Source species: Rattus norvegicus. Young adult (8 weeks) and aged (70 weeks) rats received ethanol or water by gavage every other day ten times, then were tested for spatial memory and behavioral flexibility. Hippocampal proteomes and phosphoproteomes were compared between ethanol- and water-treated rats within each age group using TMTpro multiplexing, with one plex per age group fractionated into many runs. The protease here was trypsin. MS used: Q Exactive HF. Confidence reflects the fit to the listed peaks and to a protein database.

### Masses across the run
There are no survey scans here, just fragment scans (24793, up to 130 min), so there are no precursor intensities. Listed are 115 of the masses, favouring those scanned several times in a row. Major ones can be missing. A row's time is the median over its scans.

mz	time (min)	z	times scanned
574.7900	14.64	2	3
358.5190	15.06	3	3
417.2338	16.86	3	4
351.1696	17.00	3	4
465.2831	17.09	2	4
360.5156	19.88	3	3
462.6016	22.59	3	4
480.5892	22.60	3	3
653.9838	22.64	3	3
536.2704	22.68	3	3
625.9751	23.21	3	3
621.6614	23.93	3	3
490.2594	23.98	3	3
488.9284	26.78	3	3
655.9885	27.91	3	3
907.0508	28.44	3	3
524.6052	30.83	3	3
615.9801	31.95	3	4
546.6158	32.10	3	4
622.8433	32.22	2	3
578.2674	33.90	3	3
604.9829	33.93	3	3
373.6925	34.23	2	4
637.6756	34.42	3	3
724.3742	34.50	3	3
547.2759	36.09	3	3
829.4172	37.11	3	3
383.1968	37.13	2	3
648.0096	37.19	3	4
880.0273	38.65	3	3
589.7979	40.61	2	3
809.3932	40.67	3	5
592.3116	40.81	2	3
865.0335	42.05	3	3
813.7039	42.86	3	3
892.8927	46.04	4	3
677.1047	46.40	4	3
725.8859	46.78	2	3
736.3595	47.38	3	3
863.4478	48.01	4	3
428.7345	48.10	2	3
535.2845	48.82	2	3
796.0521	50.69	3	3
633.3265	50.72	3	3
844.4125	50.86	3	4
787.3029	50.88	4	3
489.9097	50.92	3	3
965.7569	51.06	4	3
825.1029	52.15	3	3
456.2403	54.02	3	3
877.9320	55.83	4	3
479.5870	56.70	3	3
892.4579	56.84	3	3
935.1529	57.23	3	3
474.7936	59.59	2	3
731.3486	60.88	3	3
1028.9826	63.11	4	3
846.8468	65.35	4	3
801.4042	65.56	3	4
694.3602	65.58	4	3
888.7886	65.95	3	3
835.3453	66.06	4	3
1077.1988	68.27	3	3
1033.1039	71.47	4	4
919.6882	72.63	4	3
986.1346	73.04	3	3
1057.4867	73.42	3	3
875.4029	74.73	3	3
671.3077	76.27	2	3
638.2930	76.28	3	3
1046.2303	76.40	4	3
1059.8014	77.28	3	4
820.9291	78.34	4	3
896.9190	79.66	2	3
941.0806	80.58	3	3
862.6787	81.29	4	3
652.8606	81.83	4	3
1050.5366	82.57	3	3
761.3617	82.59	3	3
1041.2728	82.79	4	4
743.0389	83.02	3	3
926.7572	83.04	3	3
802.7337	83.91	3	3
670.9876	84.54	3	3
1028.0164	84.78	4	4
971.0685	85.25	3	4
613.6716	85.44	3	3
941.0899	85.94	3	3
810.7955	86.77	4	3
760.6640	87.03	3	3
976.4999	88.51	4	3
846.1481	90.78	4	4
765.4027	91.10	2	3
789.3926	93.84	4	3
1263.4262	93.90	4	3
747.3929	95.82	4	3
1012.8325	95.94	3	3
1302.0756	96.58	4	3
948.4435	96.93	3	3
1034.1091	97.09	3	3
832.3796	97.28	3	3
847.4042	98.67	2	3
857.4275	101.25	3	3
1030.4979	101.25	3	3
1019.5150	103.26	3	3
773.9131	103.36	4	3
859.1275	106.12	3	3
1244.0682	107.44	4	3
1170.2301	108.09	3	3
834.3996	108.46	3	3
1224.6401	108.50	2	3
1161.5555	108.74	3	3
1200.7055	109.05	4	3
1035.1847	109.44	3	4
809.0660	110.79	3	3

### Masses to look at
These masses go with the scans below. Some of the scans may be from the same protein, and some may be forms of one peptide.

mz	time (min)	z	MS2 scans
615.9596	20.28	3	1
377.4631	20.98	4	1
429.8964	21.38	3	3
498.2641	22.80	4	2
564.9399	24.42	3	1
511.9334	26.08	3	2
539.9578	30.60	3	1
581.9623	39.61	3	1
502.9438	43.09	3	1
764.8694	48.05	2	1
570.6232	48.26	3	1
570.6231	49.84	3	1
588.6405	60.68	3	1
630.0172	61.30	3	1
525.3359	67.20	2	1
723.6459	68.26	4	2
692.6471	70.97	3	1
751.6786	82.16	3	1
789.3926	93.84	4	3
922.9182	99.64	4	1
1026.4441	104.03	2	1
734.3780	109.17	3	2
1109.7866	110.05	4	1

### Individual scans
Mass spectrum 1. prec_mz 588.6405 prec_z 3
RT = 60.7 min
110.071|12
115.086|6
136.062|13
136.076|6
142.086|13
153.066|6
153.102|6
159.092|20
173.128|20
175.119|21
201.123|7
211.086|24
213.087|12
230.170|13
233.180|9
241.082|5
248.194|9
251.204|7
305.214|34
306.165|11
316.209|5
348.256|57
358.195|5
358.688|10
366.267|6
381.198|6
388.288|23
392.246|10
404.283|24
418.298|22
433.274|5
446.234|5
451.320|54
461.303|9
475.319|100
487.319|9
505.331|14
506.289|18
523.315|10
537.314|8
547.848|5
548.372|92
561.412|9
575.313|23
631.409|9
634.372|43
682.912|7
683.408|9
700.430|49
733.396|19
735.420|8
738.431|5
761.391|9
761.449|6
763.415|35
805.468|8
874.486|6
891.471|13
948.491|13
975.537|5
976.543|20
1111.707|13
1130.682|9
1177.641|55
First choice: [TMTpro]-LSEEQGST[Phospho]PK[TMTpro]
Conf.: 95%
Other candidates: none
Matched peaks: 451.320 [y1]; 548.372 [y2]; 418.298 [b1]; 505.331 [b2]; 634.372 [b3]; 763.415 [b4]; 891.471 [b5]; 948.491 [b6]; 631.409 [y3-H3PO4]; 316.209 [y3-H3PO4 2+]; 487.319 [b2-H2O]; 735.420 [a4]; 305.214 [intact tag]

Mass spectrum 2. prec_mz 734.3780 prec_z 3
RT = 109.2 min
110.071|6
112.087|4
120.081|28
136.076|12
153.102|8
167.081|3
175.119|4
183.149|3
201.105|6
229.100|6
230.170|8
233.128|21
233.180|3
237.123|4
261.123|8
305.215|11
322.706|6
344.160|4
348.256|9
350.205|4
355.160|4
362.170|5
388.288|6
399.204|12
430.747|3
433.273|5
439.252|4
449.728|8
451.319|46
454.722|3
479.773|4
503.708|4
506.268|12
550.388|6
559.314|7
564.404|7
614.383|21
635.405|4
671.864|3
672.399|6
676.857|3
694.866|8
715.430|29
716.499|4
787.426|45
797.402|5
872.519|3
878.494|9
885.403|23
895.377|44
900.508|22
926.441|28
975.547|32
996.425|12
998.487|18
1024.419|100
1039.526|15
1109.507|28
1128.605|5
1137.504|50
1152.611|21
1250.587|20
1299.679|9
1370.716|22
First choice: [TMTpro]-QGS[Phospho]IDLPMPYTYK[TMTpro]
Conf.: 99%
Other candidates: none
Matched peaks: 451.319 [y1]; 614.383 [y2]; 715.430 [y3]; 878.494 [y4]; 975.547 [y5]; 433.273 [b1]; 885.403 [b5]; 998.487 [b6]; 430.747 [y4-H2O 2+]; 559.314 [b3-H3PO4]; 672.399 [b4-H3PO4]; 787.426 [b5-H3PO4]; 900.508 [b6-H3PO4]; 1128.605 [b8-H3PO4]; 344.160 [int PYT-H2O]; 362.170 [int PYT]; 439.252 [int IDLP]; 136.076 [Imm-Y]; 305.215 [intact tag]

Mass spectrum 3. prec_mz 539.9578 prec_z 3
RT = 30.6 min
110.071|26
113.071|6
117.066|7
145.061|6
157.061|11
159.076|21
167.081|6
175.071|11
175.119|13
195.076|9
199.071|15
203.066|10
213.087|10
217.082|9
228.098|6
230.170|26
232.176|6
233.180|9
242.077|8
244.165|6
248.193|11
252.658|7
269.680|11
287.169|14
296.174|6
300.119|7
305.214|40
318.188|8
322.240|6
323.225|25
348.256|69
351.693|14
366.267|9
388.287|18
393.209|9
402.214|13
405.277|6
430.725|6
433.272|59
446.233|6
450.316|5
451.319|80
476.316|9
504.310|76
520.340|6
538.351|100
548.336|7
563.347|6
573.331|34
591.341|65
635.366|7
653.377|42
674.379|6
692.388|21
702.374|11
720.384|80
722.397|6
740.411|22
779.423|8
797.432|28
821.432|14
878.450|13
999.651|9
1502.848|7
First choice: [TMTpro]-QASETGSDSK[TMTpro]
Conf.: 99%
Other candidates: none
Matched peaks: 451.319 [y1]; 538.351 [y2]; 269.680 [y2 2+]; 653.377 [y3]; 740.411 [y4]; 797.432 [y5]; 433.272 [b1]; 504.310 [b2]; 591.341 [b3]; 720.384 [b4]; 821.432 [b5]; 878.450 [b6]; 520.340 [y2-H2O]; 635.366 [y3-H2O]; 318.188 [y3-H2O 2+]; 722.397 [y4-H2O]; 779.423 [y5-H2O]; 573.331 [b3-H2O]; 702.374 [b4-H2O]; 405.277 [a1]; 476.316 [a2]; 563.347 [a3]; 692.388 [a4]; 117.066 [int GS-CO]; 145.061 [int GS]; 159.076 [int AS]; 175.071 [int SD-CO]; 199.071 [int SE-H2O]; 203.066 [int SD]; 217.082 [int SE]; 305.214 [intact tag]

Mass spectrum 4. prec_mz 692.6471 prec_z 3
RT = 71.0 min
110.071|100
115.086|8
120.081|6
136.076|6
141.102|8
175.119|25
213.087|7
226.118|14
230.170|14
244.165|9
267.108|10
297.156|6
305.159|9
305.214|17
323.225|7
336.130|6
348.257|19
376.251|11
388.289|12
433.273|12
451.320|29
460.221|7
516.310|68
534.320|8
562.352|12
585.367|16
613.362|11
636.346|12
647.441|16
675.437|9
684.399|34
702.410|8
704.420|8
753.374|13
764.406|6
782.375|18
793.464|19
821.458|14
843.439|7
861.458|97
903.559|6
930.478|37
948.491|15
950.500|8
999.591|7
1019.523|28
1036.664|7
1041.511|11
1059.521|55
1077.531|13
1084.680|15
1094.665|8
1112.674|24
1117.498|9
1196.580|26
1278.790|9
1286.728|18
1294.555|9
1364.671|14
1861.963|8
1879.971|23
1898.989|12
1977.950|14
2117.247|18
First choice: [TMTpro]-AGT[Phospho]PAHES[Phospho]PQSNIFR
Conf.: 99%
Other candidates: none
Matched peaks: 175.119 [y1]; 636.346 [y5]; 764.406 [y6]; 861.458 [y7]; 1294.555 [y10]; 376.251 [b1]; 433.273 [b2]; 782.375 [b5]; 460.221 [b6 2+]; 305.159 [y2-NH3]; 843.439 [y7-H2O]; 930.478 [y8-H3PO4]; 1059.521 [y9-H3PO4]; 1196.580 [y10-H3PO4]; 1364.671 [y12-H3PO4]; 516.310 [b3-H3PO4]; 613.362 [b4-H3PO4]; 684.399 [b5-H3PO4]; 821.458 [b6-H3PO4]; 950.500 [b7-H3PO4]; 1117.498 [b8-H3PO4]; 348.257 [a1]; 226.118 [int PQ]; 267.108 [int HE]; 110.071 [Imm-H]; 120.081 [Imm-F]; 305.214 [intact tag]

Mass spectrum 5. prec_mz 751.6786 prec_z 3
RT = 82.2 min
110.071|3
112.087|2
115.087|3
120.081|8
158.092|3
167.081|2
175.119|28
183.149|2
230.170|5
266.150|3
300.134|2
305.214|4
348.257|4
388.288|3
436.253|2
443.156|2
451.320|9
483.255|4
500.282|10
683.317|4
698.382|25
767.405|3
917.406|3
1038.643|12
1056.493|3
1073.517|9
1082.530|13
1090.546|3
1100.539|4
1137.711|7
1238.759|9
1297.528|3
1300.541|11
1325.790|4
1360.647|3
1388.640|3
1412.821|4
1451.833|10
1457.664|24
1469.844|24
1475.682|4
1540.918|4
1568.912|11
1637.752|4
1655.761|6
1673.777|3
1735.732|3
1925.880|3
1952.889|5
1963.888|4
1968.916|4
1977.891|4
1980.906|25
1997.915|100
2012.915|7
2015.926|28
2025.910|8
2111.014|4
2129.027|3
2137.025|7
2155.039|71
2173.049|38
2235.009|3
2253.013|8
First choice: [TMTpro]-MSC[Carbamidomethyl]FSRPSMS[Phospho]PTPLDR
Conf.: 95%
Other candidates: none
Matched peaks: 175.119 [y1]; 500.282 [y4]; 698.382 [y6]; 436.253 [b1]; 683.317 [b3]; 1073.517 [b6]; 1388.640 [b9]; 1963.888 [b14]; 158.092 [y1-NH3]; 483.255 [y4-NH3]; 767.405 [y7-H3PO4]; 1082.530 [y10-H3PO4]; 1056.493 [b6-NH3]; 1457.664 [b10-H3PO4]; 1655.761 [b12-H3PO4]; 1735.732 [b12-H2O]; 1360.647 [a9]; 2253.013 [precursor]; 112.087 [Imm-R-NH3]; 120.081 [Imm-F]; 305.214 [intact tag]

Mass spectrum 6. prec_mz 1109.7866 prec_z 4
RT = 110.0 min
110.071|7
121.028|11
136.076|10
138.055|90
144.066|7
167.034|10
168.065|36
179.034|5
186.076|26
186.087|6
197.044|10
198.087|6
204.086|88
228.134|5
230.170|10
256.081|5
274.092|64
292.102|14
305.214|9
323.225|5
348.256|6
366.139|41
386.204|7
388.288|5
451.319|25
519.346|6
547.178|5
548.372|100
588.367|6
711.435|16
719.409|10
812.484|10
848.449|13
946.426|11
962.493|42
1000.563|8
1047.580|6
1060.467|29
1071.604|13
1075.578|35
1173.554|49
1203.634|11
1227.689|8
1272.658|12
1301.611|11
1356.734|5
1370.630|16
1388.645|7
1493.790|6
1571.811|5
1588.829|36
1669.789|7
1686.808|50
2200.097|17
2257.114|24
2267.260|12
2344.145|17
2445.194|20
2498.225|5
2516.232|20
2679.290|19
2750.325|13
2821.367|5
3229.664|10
First choice: [TMTpro]-TLS[Phospho]MENIQSLNAAYATSGPMYLSDHEGVASTTYPK[TMTpro]
Conf.: 95%
Other candidates: none
Matched peaks: 451.319 [y1]; 548.372 [y2]; 711.435 [y3]; 812.484 [y4]; 1000.563 [y6]; 1071.604 [y7]; 1227.689 [y9]; 1356.734 [y10]; 1493.790 [y11]; 2200.097 [y17]; 2257.114 [y18]; 2344.145 [y19]; 2445.194 [y20]; 2516.232 [y21]; 2679.290 [y22]; 2750.325 [y23]; 2821.367 [y24]; 519.346 [b2]; 946.426 [b5]; 1060.467 [b6]; 1173.554 [b7]; 1301.611 [b8]; 1388.645 [b9]; 1686.808 [b12]; 2498.225 [y21-H2O]; 588.367 [b3-H3PO4]; 719.409 [b4-H3PO4]; 848.449 [b5-H3PO4]; 962.493 [b6-H3PO4]; 1075.578 [b7-H3PO4]; 1203.634 [b8-H3PO4]; 1370.630 [b9-H2O]; 1588.829 [b12-H3PO4]; 1669.789 [b12-NH3]; 186.087 [int NA]; 228.134 [int NI]; 386.204 [int SLNA]; 110.071 [Imm-H]; 136.076 [Imm-Y]; 305.214 [intact tag]

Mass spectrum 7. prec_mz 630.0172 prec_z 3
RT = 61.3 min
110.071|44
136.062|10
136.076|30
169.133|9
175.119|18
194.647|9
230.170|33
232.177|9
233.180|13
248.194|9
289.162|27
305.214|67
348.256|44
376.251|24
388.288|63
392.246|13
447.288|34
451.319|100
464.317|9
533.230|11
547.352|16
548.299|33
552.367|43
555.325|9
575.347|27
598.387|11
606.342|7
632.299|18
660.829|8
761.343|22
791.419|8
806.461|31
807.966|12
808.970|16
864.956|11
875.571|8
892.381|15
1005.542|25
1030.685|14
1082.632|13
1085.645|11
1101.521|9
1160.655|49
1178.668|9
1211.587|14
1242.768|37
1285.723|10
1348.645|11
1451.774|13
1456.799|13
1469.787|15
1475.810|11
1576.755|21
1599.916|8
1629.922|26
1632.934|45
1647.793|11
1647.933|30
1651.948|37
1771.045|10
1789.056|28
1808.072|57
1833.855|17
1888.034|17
First choice: [TMTpro]-SSS[Phospho]PDK[TMTpro]FK[TMTpro]
Conf.: 70%
Other candidates: [TMTpro]-SS[Phospho]SPDK[TMTpro]FK[TMTpro] (20%)
These differ only in where the modification sits.
Matched peaks (first sequence): 451.319 [y1]; 598.387 [y2]; 1030.685 [y3]; 1242.768 [y5]; 392.246 [b1]; 548.299 [b3-H3PO4]; 1888.034 [precursor]; 305.214 [intact tag]

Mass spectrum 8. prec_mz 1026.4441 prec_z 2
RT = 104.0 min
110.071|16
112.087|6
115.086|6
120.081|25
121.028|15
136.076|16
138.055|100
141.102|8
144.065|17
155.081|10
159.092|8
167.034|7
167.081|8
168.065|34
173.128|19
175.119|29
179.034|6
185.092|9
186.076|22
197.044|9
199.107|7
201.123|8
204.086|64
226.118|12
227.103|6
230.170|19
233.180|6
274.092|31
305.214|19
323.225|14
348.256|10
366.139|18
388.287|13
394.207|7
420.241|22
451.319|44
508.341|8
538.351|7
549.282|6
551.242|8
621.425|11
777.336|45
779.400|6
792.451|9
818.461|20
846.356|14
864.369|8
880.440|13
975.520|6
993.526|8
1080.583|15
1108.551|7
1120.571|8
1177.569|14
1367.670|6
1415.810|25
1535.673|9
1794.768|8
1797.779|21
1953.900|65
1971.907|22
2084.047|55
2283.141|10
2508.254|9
First choice: [TMTpro]-DISMEIDS[Phospho]PENMMR
Conf.: 90%
Other candidates: none
Matched peaks: 175.119 [y1]; 551.242 [y4]; 777.336 [y6]; 420.241 [b1]; 880.440 [b5]; 993.526 [b6]; 1108.551 [b7]; 846.356 [y7-H3PO4]; 975.520 [b6-H2O]; 1177.569 [b8-H3PO4]; 112.087 [Imm-R-NH3]; 305.214 [intact tag]

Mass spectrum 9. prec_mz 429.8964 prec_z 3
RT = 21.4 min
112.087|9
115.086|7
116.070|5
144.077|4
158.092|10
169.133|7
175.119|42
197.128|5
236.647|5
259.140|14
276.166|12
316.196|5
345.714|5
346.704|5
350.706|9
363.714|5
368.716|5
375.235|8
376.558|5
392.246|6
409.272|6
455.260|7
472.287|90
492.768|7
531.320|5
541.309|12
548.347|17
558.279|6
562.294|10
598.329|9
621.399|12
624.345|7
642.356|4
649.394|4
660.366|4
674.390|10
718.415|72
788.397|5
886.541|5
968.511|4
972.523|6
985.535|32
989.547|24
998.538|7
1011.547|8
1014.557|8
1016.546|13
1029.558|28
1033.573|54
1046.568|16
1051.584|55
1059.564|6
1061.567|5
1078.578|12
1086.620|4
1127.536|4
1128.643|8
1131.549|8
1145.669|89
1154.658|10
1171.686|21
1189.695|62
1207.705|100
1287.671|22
First choice: [TMTpro]-SRTS[Phospho]PVTR
Conf.: 98%
Other candidates: none
Matched peaks: 175.119 [y1]; 276.166 [y2]; 375.235 [y3]; 472.287 [y4]; 236.647 [y4 2+]; 392.246 [b1]; 548.347 [b2]; 649.394 [b3]; 158.092 [y1-NH3]; 259.140 [y2-NH3]; 455.260 [y4-NH3]; 541.309 [y5-H3PO4]; 642.356 [y6-H3PO4]; 531.320 [b2-NH3]; 316.196 [b3-H2O 2+]; 718.415 [b4-H3PO4]; 621.399 [a3]; 1287.671 [precursor]; 112.087 [Imm-R-NH3]

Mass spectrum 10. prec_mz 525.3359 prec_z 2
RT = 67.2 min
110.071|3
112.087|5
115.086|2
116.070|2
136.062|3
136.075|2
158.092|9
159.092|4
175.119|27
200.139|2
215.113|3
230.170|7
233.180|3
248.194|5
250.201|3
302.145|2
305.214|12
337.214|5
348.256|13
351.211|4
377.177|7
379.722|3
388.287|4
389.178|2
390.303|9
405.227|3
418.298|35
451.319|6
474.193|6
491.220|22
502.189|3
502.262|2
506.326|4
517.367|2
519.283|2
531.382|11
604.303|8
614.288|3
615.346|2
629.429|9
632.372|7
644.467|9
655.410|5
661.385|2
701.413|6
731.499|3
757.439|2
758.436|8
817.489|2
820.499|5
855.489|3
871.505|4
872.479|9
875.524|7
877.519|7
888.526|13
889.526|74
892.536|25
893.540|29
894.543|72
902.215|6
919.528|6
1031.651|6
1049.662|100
First choice: [TMTpro]-ILLSSGR
Conf.: 99%
Other candidates: none
Matched peaks: 175.119 [y1]; 519.283 [y5]; 632.372 [y6]; 418.298 [b1]; 531.382 [b2]; 644.467 [b3]; 731.499 [b4]; 158.092 [y1-NH3]; 215.113 [y2-NH3]; 302.145 [y3-NH3]; 389.178 [y4-NH3]; 502.262 [y5-NH3]; 615.346 [y6-NH3]; 390.303 [a1]; 1049.662 [precursor]; 112.087 [Imm-R-NH3]; 305.214 [intact tag]

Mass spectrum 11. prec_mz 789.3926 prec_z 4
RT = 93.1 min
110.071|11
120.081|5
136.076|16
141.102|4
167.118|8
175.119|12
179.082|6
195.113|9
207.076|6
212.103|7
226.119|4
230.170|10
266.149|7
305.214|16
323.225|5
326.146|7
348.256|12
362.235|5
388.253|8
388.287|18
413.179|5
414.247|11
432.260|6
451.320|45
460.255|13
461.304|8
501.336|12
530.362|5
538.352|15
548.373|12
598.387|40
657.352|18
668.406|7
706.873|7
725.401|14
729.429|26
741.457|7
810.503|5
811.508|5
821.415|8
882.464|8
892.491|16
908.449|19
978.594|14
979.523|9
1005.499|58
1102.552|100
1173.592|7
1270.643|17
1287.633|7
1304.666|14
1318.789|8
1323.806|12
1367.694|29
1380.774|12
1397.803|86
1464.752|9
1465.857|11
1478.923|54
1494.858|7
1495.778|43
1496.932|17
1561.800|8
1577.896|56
First choice: [TMTpro]-GPES[Phospho]PQK[TMTpro]T[Phospho]PPPPAPPSFEEQLR
Conf.: 99%
Other candidates: none
Matched peaks: 175.119 [y1]; 821.415 [y6]; 908.449 [y7]; 1005.499 [y8]; 1102.552 [y9]; 1173.592 [y10]; 1270.643 [y11]; 1367.694 [y12]; 1464.752 [y13]; 1561.800 [y14]; 362.235 [b1]; 706.873 [b7 2+]; 657.352 [b4-H3PO4]; 882.464 [b6-H3PO4]; 1495.778 [b8-H3PO4]; 266.149 [int PPA]; 460.255 [int PPPPA]; 120.081 [Imm-F]; 305.214 [intact tag]

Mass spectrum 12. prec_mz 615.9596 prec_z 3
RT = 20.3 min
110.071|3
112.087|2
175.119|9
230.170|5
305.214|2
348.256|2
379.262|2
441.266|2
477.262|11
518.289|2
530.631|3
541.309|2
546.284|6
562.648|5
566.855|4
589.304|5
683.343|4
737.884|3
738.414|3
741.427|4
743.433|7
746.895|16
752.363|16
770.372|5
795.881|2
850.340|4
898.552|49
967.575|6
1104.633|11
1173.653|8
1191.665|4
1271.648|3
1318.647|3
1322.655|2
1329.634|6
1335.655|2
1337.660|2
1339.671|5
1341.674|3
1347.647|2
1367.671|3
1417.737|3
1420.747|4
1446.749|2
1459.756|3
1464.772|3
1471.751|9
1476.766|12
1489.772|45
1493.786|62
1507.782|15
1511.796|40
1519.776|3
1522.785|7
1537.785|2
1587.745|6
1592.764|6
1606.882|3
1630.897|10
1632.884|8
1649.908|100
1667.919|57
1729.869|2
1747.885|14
First choice: [TMTpro]-GDS[Phospho]HS[Phospho]PGHK[TMTpro]R
Conf.: 99%
Other candidates: none
Matched peaks: 175.119 [y1]; 898.552 [y5]; 477.262 [b2]; 441.266 [y5-NH3 2+]; 967.575 [y6-H3PO4]; 1104.633 [y7-H3PO4]; 1271.648 [y8-H3PO4]; 546.284 [b3-H3PO4]; 683.343 [b4-H3PO4]; 850.340 [b5-H3PO4]; 110.071 [Imm-H]; 112.087 [Imm-R-NH3]; 305.214 [intact tag]

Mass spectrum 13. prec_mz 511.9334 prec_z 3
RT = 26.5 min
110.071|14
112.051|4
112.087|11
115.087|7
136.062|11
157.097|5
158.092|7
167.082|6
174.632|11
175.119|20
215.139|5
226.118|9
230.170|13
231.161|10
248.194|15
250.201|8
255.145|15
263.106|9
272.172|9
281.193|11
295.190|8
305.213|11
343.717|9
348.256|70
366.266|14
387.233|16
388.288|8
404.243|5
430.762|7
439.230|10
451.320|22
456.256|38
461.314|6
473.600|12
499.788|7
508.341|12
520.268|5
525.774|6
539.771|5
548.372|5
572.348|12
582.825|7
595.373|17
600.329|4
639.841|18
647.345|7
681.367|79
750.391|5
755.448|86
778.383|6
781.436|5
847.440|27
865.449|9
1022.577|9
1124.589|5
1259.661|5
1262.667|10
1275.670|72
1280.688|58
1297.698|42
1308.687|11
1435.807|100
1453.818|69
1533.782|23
First choice: [TMTpro]-RQPS[Phospho]PQPSPR
Conf.: 99%
Other candidates: none
Matched peaks: 175.119 [y1]; 272.172 [y2]; 456.256 [y4]; 681.367 [y6]; 461.314 [b1]; 231.161 [b1 2+]; 295.190 [b2 2+]; 343.717 [b3 2+]; 539.771 [b6 2+]; 158.092 [y1-NH3]; 255.145 [y2-NH3]; 439.230 [y4-NH3]; 750.391 [y7-H3PO4]; 847.440 [y8-H3PO4]; 572.348 [b2-NH3]; 755.448 [b4-H3PO4]; 582.825 [b8-H3PO4 2+]; 1533.782 [precursor]; 112.087 [Imm-R-NH3]; 305.213 [intact tag]

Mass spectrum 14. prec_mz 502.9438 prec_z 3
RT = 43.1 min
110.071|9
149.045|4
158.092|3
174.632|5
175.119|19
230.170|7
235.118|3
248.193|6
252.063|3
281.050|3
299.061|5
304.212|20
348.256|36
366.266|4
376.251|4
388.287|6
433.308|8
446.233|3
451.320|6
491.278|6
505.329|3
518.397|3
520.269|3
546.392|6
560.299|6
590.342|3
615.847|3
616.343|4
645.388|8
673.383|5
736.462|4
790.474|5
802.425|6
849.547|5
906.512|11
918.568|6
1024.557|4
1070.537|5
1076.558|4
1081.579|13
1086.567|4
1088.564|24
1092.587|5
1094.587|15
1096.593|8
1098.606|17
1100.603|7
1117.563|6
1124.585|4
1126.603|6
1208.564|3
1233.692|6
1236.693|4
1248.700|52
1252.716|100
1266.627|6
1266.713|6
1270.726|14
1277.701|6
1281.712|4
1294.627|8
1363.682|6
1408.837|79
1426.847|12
First choice: [TMTpro]-ADS[Phospho]IEK[TMTpro]R
Conf.: 99%
Other candidates: none
Matched peaks: 175.119 [y1]; 304.212 [y2 2+]; 736.462 [y3]; 849.547 [y4]; 376.251 [b1]; 491.278 [b2]; 158.092 [y1-NH3]; 918.568 [y5-H3PO4]; 560.299 [b3-H3PO4]; 673.383 [b4-H3PO4]; 802.425 [b5-H3PO4]; 348.256 [a1]

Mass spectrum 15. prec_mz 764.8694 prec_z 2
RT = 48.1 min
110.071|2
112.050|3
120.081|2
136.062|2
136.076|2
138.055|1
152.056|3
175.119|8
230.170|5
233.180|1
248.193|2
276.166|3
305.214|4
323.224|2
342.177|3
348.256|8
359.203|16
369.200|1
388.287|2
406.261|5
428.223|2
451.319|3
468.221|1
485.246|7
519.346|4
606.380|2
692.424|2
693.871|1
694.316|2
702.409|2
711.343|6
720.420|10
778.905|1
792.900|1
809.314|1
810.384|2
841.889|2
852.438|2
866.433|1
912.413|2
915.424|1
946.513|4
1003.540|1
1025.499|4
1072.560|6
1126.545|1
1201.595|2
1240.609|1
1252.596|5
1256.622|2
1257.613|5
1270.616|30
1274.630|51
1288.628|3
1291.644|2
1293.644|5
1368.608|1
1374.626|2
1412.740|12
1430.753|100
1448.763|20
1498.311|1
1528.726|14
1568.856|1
First choice: [TMTpro]-TISNPEGS[Phospho]PSR
Conf.: 99%
Other candidates: none
Matched peaks: 175.119 [y1]; 359.203 [y3]; 809.314 [y7]; 406.261 [b1]; 519.346 [b2]; 606.380 [b3]; 720.420 [b4]; 946.513 [b6]; 1003.540 [b7]; 342.177 [y3-NH3]; 428.223 [y4-H3PO4]; 485.246 [y5-H3PO4]; 711.343 [y7-H3PO4]; 912.413 [y9-H3PO4]; 1025.499 [y10-H3PO4]; 702.409 [b4-H2O]; 1072.560 [b8-H3PO4]; 692.424 [a4]; 1528.726 [precursor]; 305.214 [intact tag]

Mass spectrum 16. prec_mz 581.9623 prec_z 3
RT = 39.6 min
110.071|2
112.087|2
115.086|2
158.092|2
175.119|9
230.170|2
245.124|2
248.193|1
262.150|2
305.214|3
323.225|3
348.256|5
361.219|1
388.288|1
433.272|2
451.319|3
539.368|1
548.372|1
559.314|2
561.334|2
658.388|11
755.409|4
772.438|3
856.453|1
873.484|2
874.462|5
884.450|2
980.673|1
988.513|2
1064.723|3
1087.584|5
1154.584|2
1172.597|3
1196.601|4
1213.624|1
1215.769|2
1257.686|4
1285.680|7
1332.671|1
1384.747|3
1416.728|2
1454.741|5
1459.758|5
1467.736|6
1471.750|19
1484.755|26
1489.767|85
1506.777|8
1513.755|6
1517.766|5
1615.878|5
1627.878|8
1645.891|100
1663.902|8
First choice: [TMTpro]-QGS[Phospho]GRESPSLVSR
Conf.: 98%
Other candidates: none
Matched peaks: 175.119 [y1]; 262.150 [y2]; 361.219 [y3]; 561.334 [y5]; 658.388 [y6]; 874.462 [y8]; 1087.584 [y10]; 433.272 [b1]; 158.092 [y1-NH3]; 245.124 [y2-NH3]; 856.453 [y8-H2O]; 1213.624 [y12-H3PO4]; 559.314 [b3-H3PO4]; 772.438 [b5-H3PO4]; 988.513 [b7-H3PO4]; 1172.597 [b9-H3PO4]; 1285.680 [b10-H3PO4]; 1384.747 [b11-H3PO4]; 112.087 [Imm-R-NH3]; 305.214 [intact tag]

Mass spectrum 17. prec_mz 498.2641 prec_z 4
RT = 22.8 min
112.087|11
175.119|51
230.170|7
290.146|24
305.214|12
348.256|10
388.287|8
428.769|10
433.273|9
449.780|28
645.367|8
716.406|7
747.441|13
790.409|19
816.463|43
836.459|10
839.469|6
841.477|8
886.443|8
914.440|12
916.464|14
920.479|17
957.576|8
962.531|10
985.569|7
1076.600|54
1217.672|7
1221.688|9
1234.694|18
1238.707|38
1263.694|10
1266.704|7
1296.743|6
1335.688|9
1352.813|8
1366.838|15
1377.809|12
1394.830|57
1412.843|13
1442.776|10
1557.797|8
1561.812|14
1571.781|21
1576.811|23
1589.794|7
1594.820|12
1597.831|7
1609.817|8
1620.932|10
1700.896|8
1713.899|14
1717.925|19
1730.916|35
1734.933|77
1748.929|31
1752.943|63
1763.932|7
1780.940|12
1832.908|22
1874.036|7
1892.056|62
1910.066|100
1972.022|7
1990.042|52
First choice: [TMTpro]-QTGRS[Phospho]PQK[TMTpro]EDR
Conf.: 98%
Other candidates: none
Matched peaks: 175.119 [y1]; 290.146 [y2]; 1076.600 [y6]; 433.273 [b1]; 747.441 [b4]; 914.440 [b5]; 1700.896 [b9]; 816.463 [b5-H3PO4]; 886.443 [a5]; 1990.042 [precursor]; 112.087 [Imm-R-NH3]; 305.214 [intact tag]

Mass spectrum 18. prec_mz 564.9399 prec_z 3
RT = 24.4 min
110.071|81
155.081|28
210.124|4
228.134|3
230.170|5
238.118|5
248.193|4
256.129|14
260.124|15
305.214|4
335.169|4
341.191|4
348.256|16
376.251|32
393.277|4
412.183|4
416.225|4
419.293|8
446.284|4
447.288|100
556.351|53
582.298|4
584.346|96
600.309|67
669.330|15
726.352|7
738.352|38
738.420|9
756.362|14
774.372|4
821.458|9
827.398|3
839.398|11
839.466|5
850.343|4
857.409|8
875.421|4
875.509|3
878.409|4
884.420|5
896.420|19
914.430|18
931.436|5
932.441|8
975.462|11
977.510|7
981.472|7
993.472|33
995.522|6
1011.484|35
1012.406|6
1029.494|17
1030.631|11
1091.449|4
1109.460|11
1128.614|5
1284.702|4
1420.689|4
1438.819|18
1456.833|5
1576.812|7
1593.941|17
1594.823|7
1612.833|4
First choice: [TMTpro]-AAHPGTSS[Phospho]PSRPGS
Conf.: 98%
Other candidates: none
Matched peaks: 260.124 [y3]; 416.225 [y4]; 600.309 [y6]; 1012.406 [y10]; 1109.460 [y11]; 376.251 [b1]; 447.288 [b2]; 584.346 [b3]; 738.420 [b5]; 839.466 [b6]; 582.298 [y6-H2O]; 669.330 [y7-H3PO4]; 335.169 [y7-H3PO4 2+]; 756.362 [y8-H3PO4]; 857.409 [y9-H3PO4]; 914.430 [y10-H3PO4]; 1011.484 [y11-H3PO4]; 1091.449 [y11-H2O]; 821.458 [b6-H2O]; 995.522 [b8-H3PO4]; 348.256 [a1]; 419.293 [a2]; 556.351 [a3]; 155.081 [int PG]; 238.118 [int PGT-H2O]; 256.129 [int PGT]; 341.191 [int PSR]; 110.071 [Imm-H]; 305.214 [intact tag]

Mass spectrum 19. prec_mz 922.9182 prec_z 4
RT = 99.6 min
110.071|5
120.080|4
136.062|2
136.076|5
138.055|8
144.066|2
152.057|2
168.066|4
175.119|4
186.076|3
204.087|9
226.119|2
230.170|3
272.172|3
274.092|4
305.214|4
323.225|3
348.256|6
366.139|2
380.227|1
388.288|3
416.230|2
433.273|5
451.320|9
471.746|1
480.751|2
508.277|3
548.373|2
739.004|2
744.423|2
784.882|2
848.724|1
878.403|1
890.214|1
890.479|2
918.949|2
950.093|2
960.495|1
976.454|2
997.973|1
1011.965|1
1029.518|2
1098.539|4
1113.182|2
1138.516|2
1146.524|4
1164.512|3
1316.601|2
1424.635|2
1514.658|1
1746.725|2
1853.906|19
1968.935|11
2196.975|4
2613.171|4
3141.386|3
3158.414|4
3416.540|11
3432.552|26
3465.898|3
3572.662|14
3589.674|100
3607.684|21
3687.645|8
First choice: [TMTpro]-QLS[Phospho]ESESSLEMDDERYFNEMSAQGLRPR
Conf.: 65%
Other candidates: [TMTpro]-QLSES[Phospho]ESSLEMDDERYFNEMSAQGLRPR (20%)
These differ only in where the modification sits.
Matched peaks (first sequence): 175.119 [y1]; 272.172 [y2]; 508.277 [y9 2+]; 784.882 [y13 2+]; 1853.906 [y15]; 1968.935 [y16]; 739.004 [y18 3+]; 848.724 [y21 3+]; 433.273 [b1]; 918.949 [y15-NH3 2+]; 976.454 [y16-NH3 2+]; 2196.975 [y18-H2O]; 2613.171 [y22-H2O]; 3158.414 [y27-H3PO4]; 744.423 [b4-H3PO4]; 960.495 [b6-H3PO4]; 1011.965 [b15-H3PO4 2+]; 3416.540 [b27-H3PO4]; 120.080 [Imm-F]; 136.076 [Imm-Y]; 305.214 [intact tag]

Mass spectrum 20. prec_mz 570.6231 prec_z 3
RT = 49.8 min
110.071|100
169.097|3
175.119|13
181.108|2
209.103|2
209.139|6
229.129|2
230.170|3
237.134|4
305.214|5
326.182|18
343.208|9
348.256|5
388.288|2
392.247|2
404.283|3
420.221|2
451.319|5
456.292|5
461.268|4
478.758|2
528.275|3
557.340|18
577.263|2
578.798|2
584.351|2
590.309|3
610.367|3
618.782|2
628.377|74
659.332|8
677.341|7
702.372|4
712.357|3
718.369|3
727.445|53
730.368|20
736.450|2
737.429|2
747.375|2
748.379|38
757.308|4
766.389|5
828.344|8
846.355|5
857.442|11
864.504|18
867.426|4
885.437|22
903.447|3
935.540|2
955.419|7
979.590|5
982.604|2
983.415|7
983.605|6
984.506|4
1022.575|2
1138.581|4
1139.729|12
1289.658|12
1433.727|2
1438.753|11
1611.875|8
First choice: [TMTpro]-SS[Phospho]ESAHVATLPAR
Conf.: 95%
Other candidates: none
Matched peaks: 175.119 [y1]; 343.208 [y3]; 456.292 [y4]; 557.340 [y5]; 628.377 [y6]; 727.445 [y7]; 864.504 [y8]; 935.540 [y9]; 1022.575 [y10]; 392.247 [b1]; 846.355 [b5]; 983.415 [b6]; 577.263 [b8 2+]; 229.129 [y2-NH3]; 326.182 [y3-NH3]; 610.367 [y6-H2O]; 461.268 [b2-H3PO4]; 590.309 [b3-H3PO4]; 677.341 [b4-H3PO4]; 757.308 [b4-H2O]; 748.379 [b5-H3PO4]; 828.344 [b5-H2O]; 885.437 [b6-H3PO4]; 984.506 [b7-H3PO4]; 528.275 [b8-H3PO4 2+]; 578.798 [b9-H3PO4 2+]; 618.782 [b9-H2O 2+]; 955.419 [a6]; 169.097 [int PA]; 181.108 [int AH-CO]; 209.103 [int AH]; 209.139 [int HV-CO]; 237.134 [int HV]; 110.071 [Imm-H]; 305.214 [intact tag]

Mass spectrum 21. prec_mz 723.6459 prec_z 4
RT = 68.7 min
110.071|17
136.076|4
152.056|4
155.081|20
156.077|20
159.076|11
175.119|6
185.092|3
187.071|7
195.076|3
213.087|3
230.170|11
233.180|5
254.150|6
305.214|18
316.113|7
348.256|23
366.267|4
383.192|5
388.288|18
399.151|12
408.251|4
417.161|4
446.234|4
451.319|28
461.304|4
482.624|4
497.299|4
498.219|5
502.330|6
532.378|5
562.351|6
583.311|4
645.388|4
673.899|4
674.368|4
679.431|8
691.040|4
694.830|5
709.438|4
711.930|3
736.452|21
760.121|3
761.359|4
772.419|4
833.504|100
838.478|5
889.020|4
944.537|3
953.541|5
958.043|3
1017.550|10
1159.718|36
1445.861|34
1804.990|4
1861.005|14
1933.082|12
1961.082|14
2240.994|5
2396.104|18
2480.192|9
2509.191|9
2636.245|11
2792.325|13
First choice: no peptide assigned

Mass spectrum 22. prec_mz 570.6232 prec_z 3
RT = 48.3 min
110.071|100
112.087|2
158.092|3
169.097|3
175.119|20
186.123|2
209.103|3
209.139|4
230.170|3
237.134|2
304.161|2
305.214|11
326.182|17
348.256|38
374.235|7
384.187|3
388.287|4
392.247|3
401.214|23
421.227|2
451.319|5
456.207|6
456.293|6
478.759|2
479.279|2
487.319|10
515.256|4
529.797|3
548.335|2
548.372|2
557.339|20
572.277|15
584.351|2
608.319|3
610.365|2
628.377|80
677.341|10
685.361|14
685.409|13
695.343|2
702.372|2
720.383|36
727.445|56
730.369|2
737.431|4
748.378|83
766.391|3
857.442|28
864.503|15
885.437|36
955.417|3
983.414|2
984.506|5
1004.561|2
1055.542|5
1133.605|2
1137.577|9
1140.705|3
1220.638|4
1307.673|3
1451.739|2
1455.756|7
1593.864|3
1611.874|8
The same precursor as scan 20, but 2 min earlier. A modification may sit on another residue here, which would move the fragments between the two sites. Recurring here: scan 20's b1, b6, y1, y4, y5, y6, y7 and y8.
First choice: [TMTpro]-SSES[Phospho]AHVATLPAR
Conf.: 99%
Other candidates: none
Matched peaks: 175.119 [y1]; 456.293 [y4]; 557.339 [y5]; 628.377 [y6]; 727.445 [y7]; 864.503 [y8]; 392.247 [b1]; 479.279 [b2]; 608.319 [b3]; 983.414 [b6]; 158.092 [y1-NH3]; 326.182 [y3-NH3]; 610.365 [y6-H2O]; 1004.561 [y10-H3PO4]; 1133.605 [y11-H3PO4]; 1220.638 [y12-H3PO4]; 677.341 [b4-H3PO4]; 748.378 [b5-H3PO4]; 885.437 [b6-H3PO4]; 984.506 [b7-H3PO4]; 1055.542 [b8-H3PO4]; 955.417 [a6]; 169.097 [int PA]; 209.103 [int AH]; 209.139 [int HV-CO]; 237.134 [int HV]; 110.071 [Imm-H]; 112.087 [Imm-R-NH3]; 305.214 [intact tag]

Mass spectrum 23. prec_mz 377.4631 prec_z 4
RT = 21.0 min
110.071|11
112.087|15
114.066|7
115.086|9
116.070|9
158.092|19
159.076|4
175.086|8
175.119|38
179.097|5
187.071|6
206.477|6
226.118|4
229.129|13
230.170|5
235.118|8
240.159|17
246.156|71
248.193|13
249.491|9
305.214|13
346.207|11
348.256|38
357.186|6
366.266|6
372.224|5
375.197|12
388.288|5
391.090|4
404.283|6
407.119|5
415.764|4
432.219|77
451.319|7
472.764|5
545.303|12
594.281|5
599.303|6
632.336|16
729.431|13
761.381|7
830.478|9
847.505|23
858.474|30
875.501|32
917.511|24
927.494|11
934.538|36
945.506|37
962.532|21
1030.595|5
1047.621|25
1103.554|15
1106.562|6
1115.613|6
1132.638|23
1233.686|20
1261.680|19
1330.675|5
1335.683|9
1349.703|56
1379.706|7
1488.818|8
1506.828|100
First choice: [TMTpro]-RREESLGEAR
Conf.: 99%
Other candidates: none
Matched peaks: 175.119 [y1]; 246.156 [y2]; 375.197 [y3]; 432.219 [y4]; 545.303 [y5]; 632.336 [y6]; 761.381 [y7]; 206.477 [b2 3+]; 249.491 [b3 3+]; 875.501 [b4]; 962.532 [b5]; 1132.638 [b7]; 1261.680 [b8]; 158.092 [y1-NH3]; 229.129 [y2-NH3]; 357.186 [y3-H2O]; 179.097 [y3-H2O 2+]; 729.431 [b3-NH3]; 858.474 [b4-NH3]; 945.506 [b5-NH3]; 472.764 [b5-H2O 2+]; 1115.613 [b7-NH3]; 847.505 [a4]; 934.538 [a5]; 1233.686 [a8]; 1506.828 [precursor]; 159.076 [int GE-CO]; 187.071 [int GE]; 112.087 [Imm-R-NH3]; 305.214 [intact tag]

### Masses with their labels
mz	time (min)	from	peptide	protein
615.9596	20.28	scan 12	[TMTpro]-GDS[Phospho]HS[Phospho]PGHK[TMTpro]R	Srrm2
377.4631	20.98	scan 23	[TMTpro]-RREESLGEAR	Sptbn2
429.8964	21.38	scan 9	[TMTpro]-SRTS[Phospho]PVTR	Srrm2
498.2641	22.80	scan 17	[TMTpro]-QTGRS[Phospho]PQK[TMTpro]EDR	Fam13c
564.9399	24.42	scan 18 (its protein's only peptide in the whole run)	[TMTpro]-AAHPGTSS[Phospho]PSRPGS	Cdk5rap2 (rests on one peptide)
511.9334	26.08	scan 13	[TMTpro]-RQPS[Phospho]PQPSPR	Srrm2
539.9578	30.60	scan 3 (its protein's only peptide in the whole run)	[TMTpro]-QASETGSDSK[TMTpro]	Pcdh1 (rests on one peptide)
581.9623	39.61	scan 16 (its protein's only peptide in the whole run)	[TMTpro]-QGS[Phospho]GRESPSLVSR	Atxn2l (rests on one peptide)
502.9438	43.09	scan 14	[TMTpro]-ADS[Phospho]IEK[TMTpro]R	Sptbn2
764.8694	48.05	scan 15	[TMTpro]-TISNPEGS[Phospho]PSR	Erc2
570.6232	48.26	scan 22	[TMTpro]-SSES[Phospho]AHVATLPAR	Sptbn2
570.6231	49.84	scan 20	[TMTpro]-SS[Phospho]ESAHVATLPAR	Sptbn2
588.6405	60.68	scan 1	[TMTpro]-LSEEQGST[Phospho]PK[TMTpro]	Fam13c
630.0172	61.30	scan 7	[TMTpro]-SSS[Phospho]PDK[TMTpro]FK[TMTpro] (site uncertain)	Ccdc6
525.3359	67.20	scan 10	[TMTpro]-ILLSSGR	Cct2
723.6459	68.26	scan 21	not assigned	-
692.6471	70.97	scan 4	[TMTpro]-AGT[Phospho]PAHES[Phospho]PQSNIFR	Fam13c
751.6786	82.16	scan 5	[TMTpro]-MSC[Carbamidomethyl]FSRPSMS[Phospho]PTPLDR	Srrm2
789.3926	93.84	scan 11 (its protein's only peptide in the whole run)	[TMTpro]-GPES[Phospho]PQK[TMTpro]T[Phospho]PPPPAPPSFEEQLR	Ankrd13d (rests on one peptide)
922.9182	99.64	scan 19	[TMTpro]-QLS[Phospho]ESESSLEMDDERYFNEMSAQGLRPR (site uncertain)	Ccdc6
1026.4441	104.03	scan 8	[TMTpro]-DISMEIDS[Phospho]PENMMR	Ccdc6
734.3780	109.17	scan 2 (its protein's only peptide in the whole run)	[TMTpro]-QGS[Phospho]IDLPMPYTYK[TMTpro]	Zfp831 (rests on one peptide)
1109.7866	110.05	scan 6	[TMTpro]-TLS[Phospho]MENIQSLNAAYATSGPMYLSDHEGVASTTYPK[TMTpro]	Erc2

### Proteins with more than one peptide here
- Scans 1, 4 and 17: 3 peptides of Family with sequence similarity 13, member C (Fam13c, A0ABK0LGU6). These scans cover residues 241-255, 485-494 and 675-685 of its 718 residues.
- Scans 5, 9, 12 and 13: 4 peptides of Serine/arginine repetitive matrix 2 (Srrm2, A0A8I6A2Y2). These scans cover residues 1928-1935, 2070-2085, 2656-2665 and 2680-2689 of its 2707 residues.
- Scans 6 and 15: 2 peptides of ERC protein 2 (Erc2, Q8K3M6). These scans cover residues 7-17 and 43-77 of its 957 residues.
- Scans 7, 8 and 19: 3 peptides of Coiled-coil domain containing 6 (Ccdc6, D4AEK9). These scans cover residues 240-253, 314-341 and 410-417 of its 470 residues.
- Scans 14, 20, 22 and 23: 3 peptides of Spectrin beta chain, non-erythrocytic 2 (Sptbn2, Q9QWN8). These scans cover residues 1056-1065, 1253-1259 and 2199-2211 of its 2388 residues.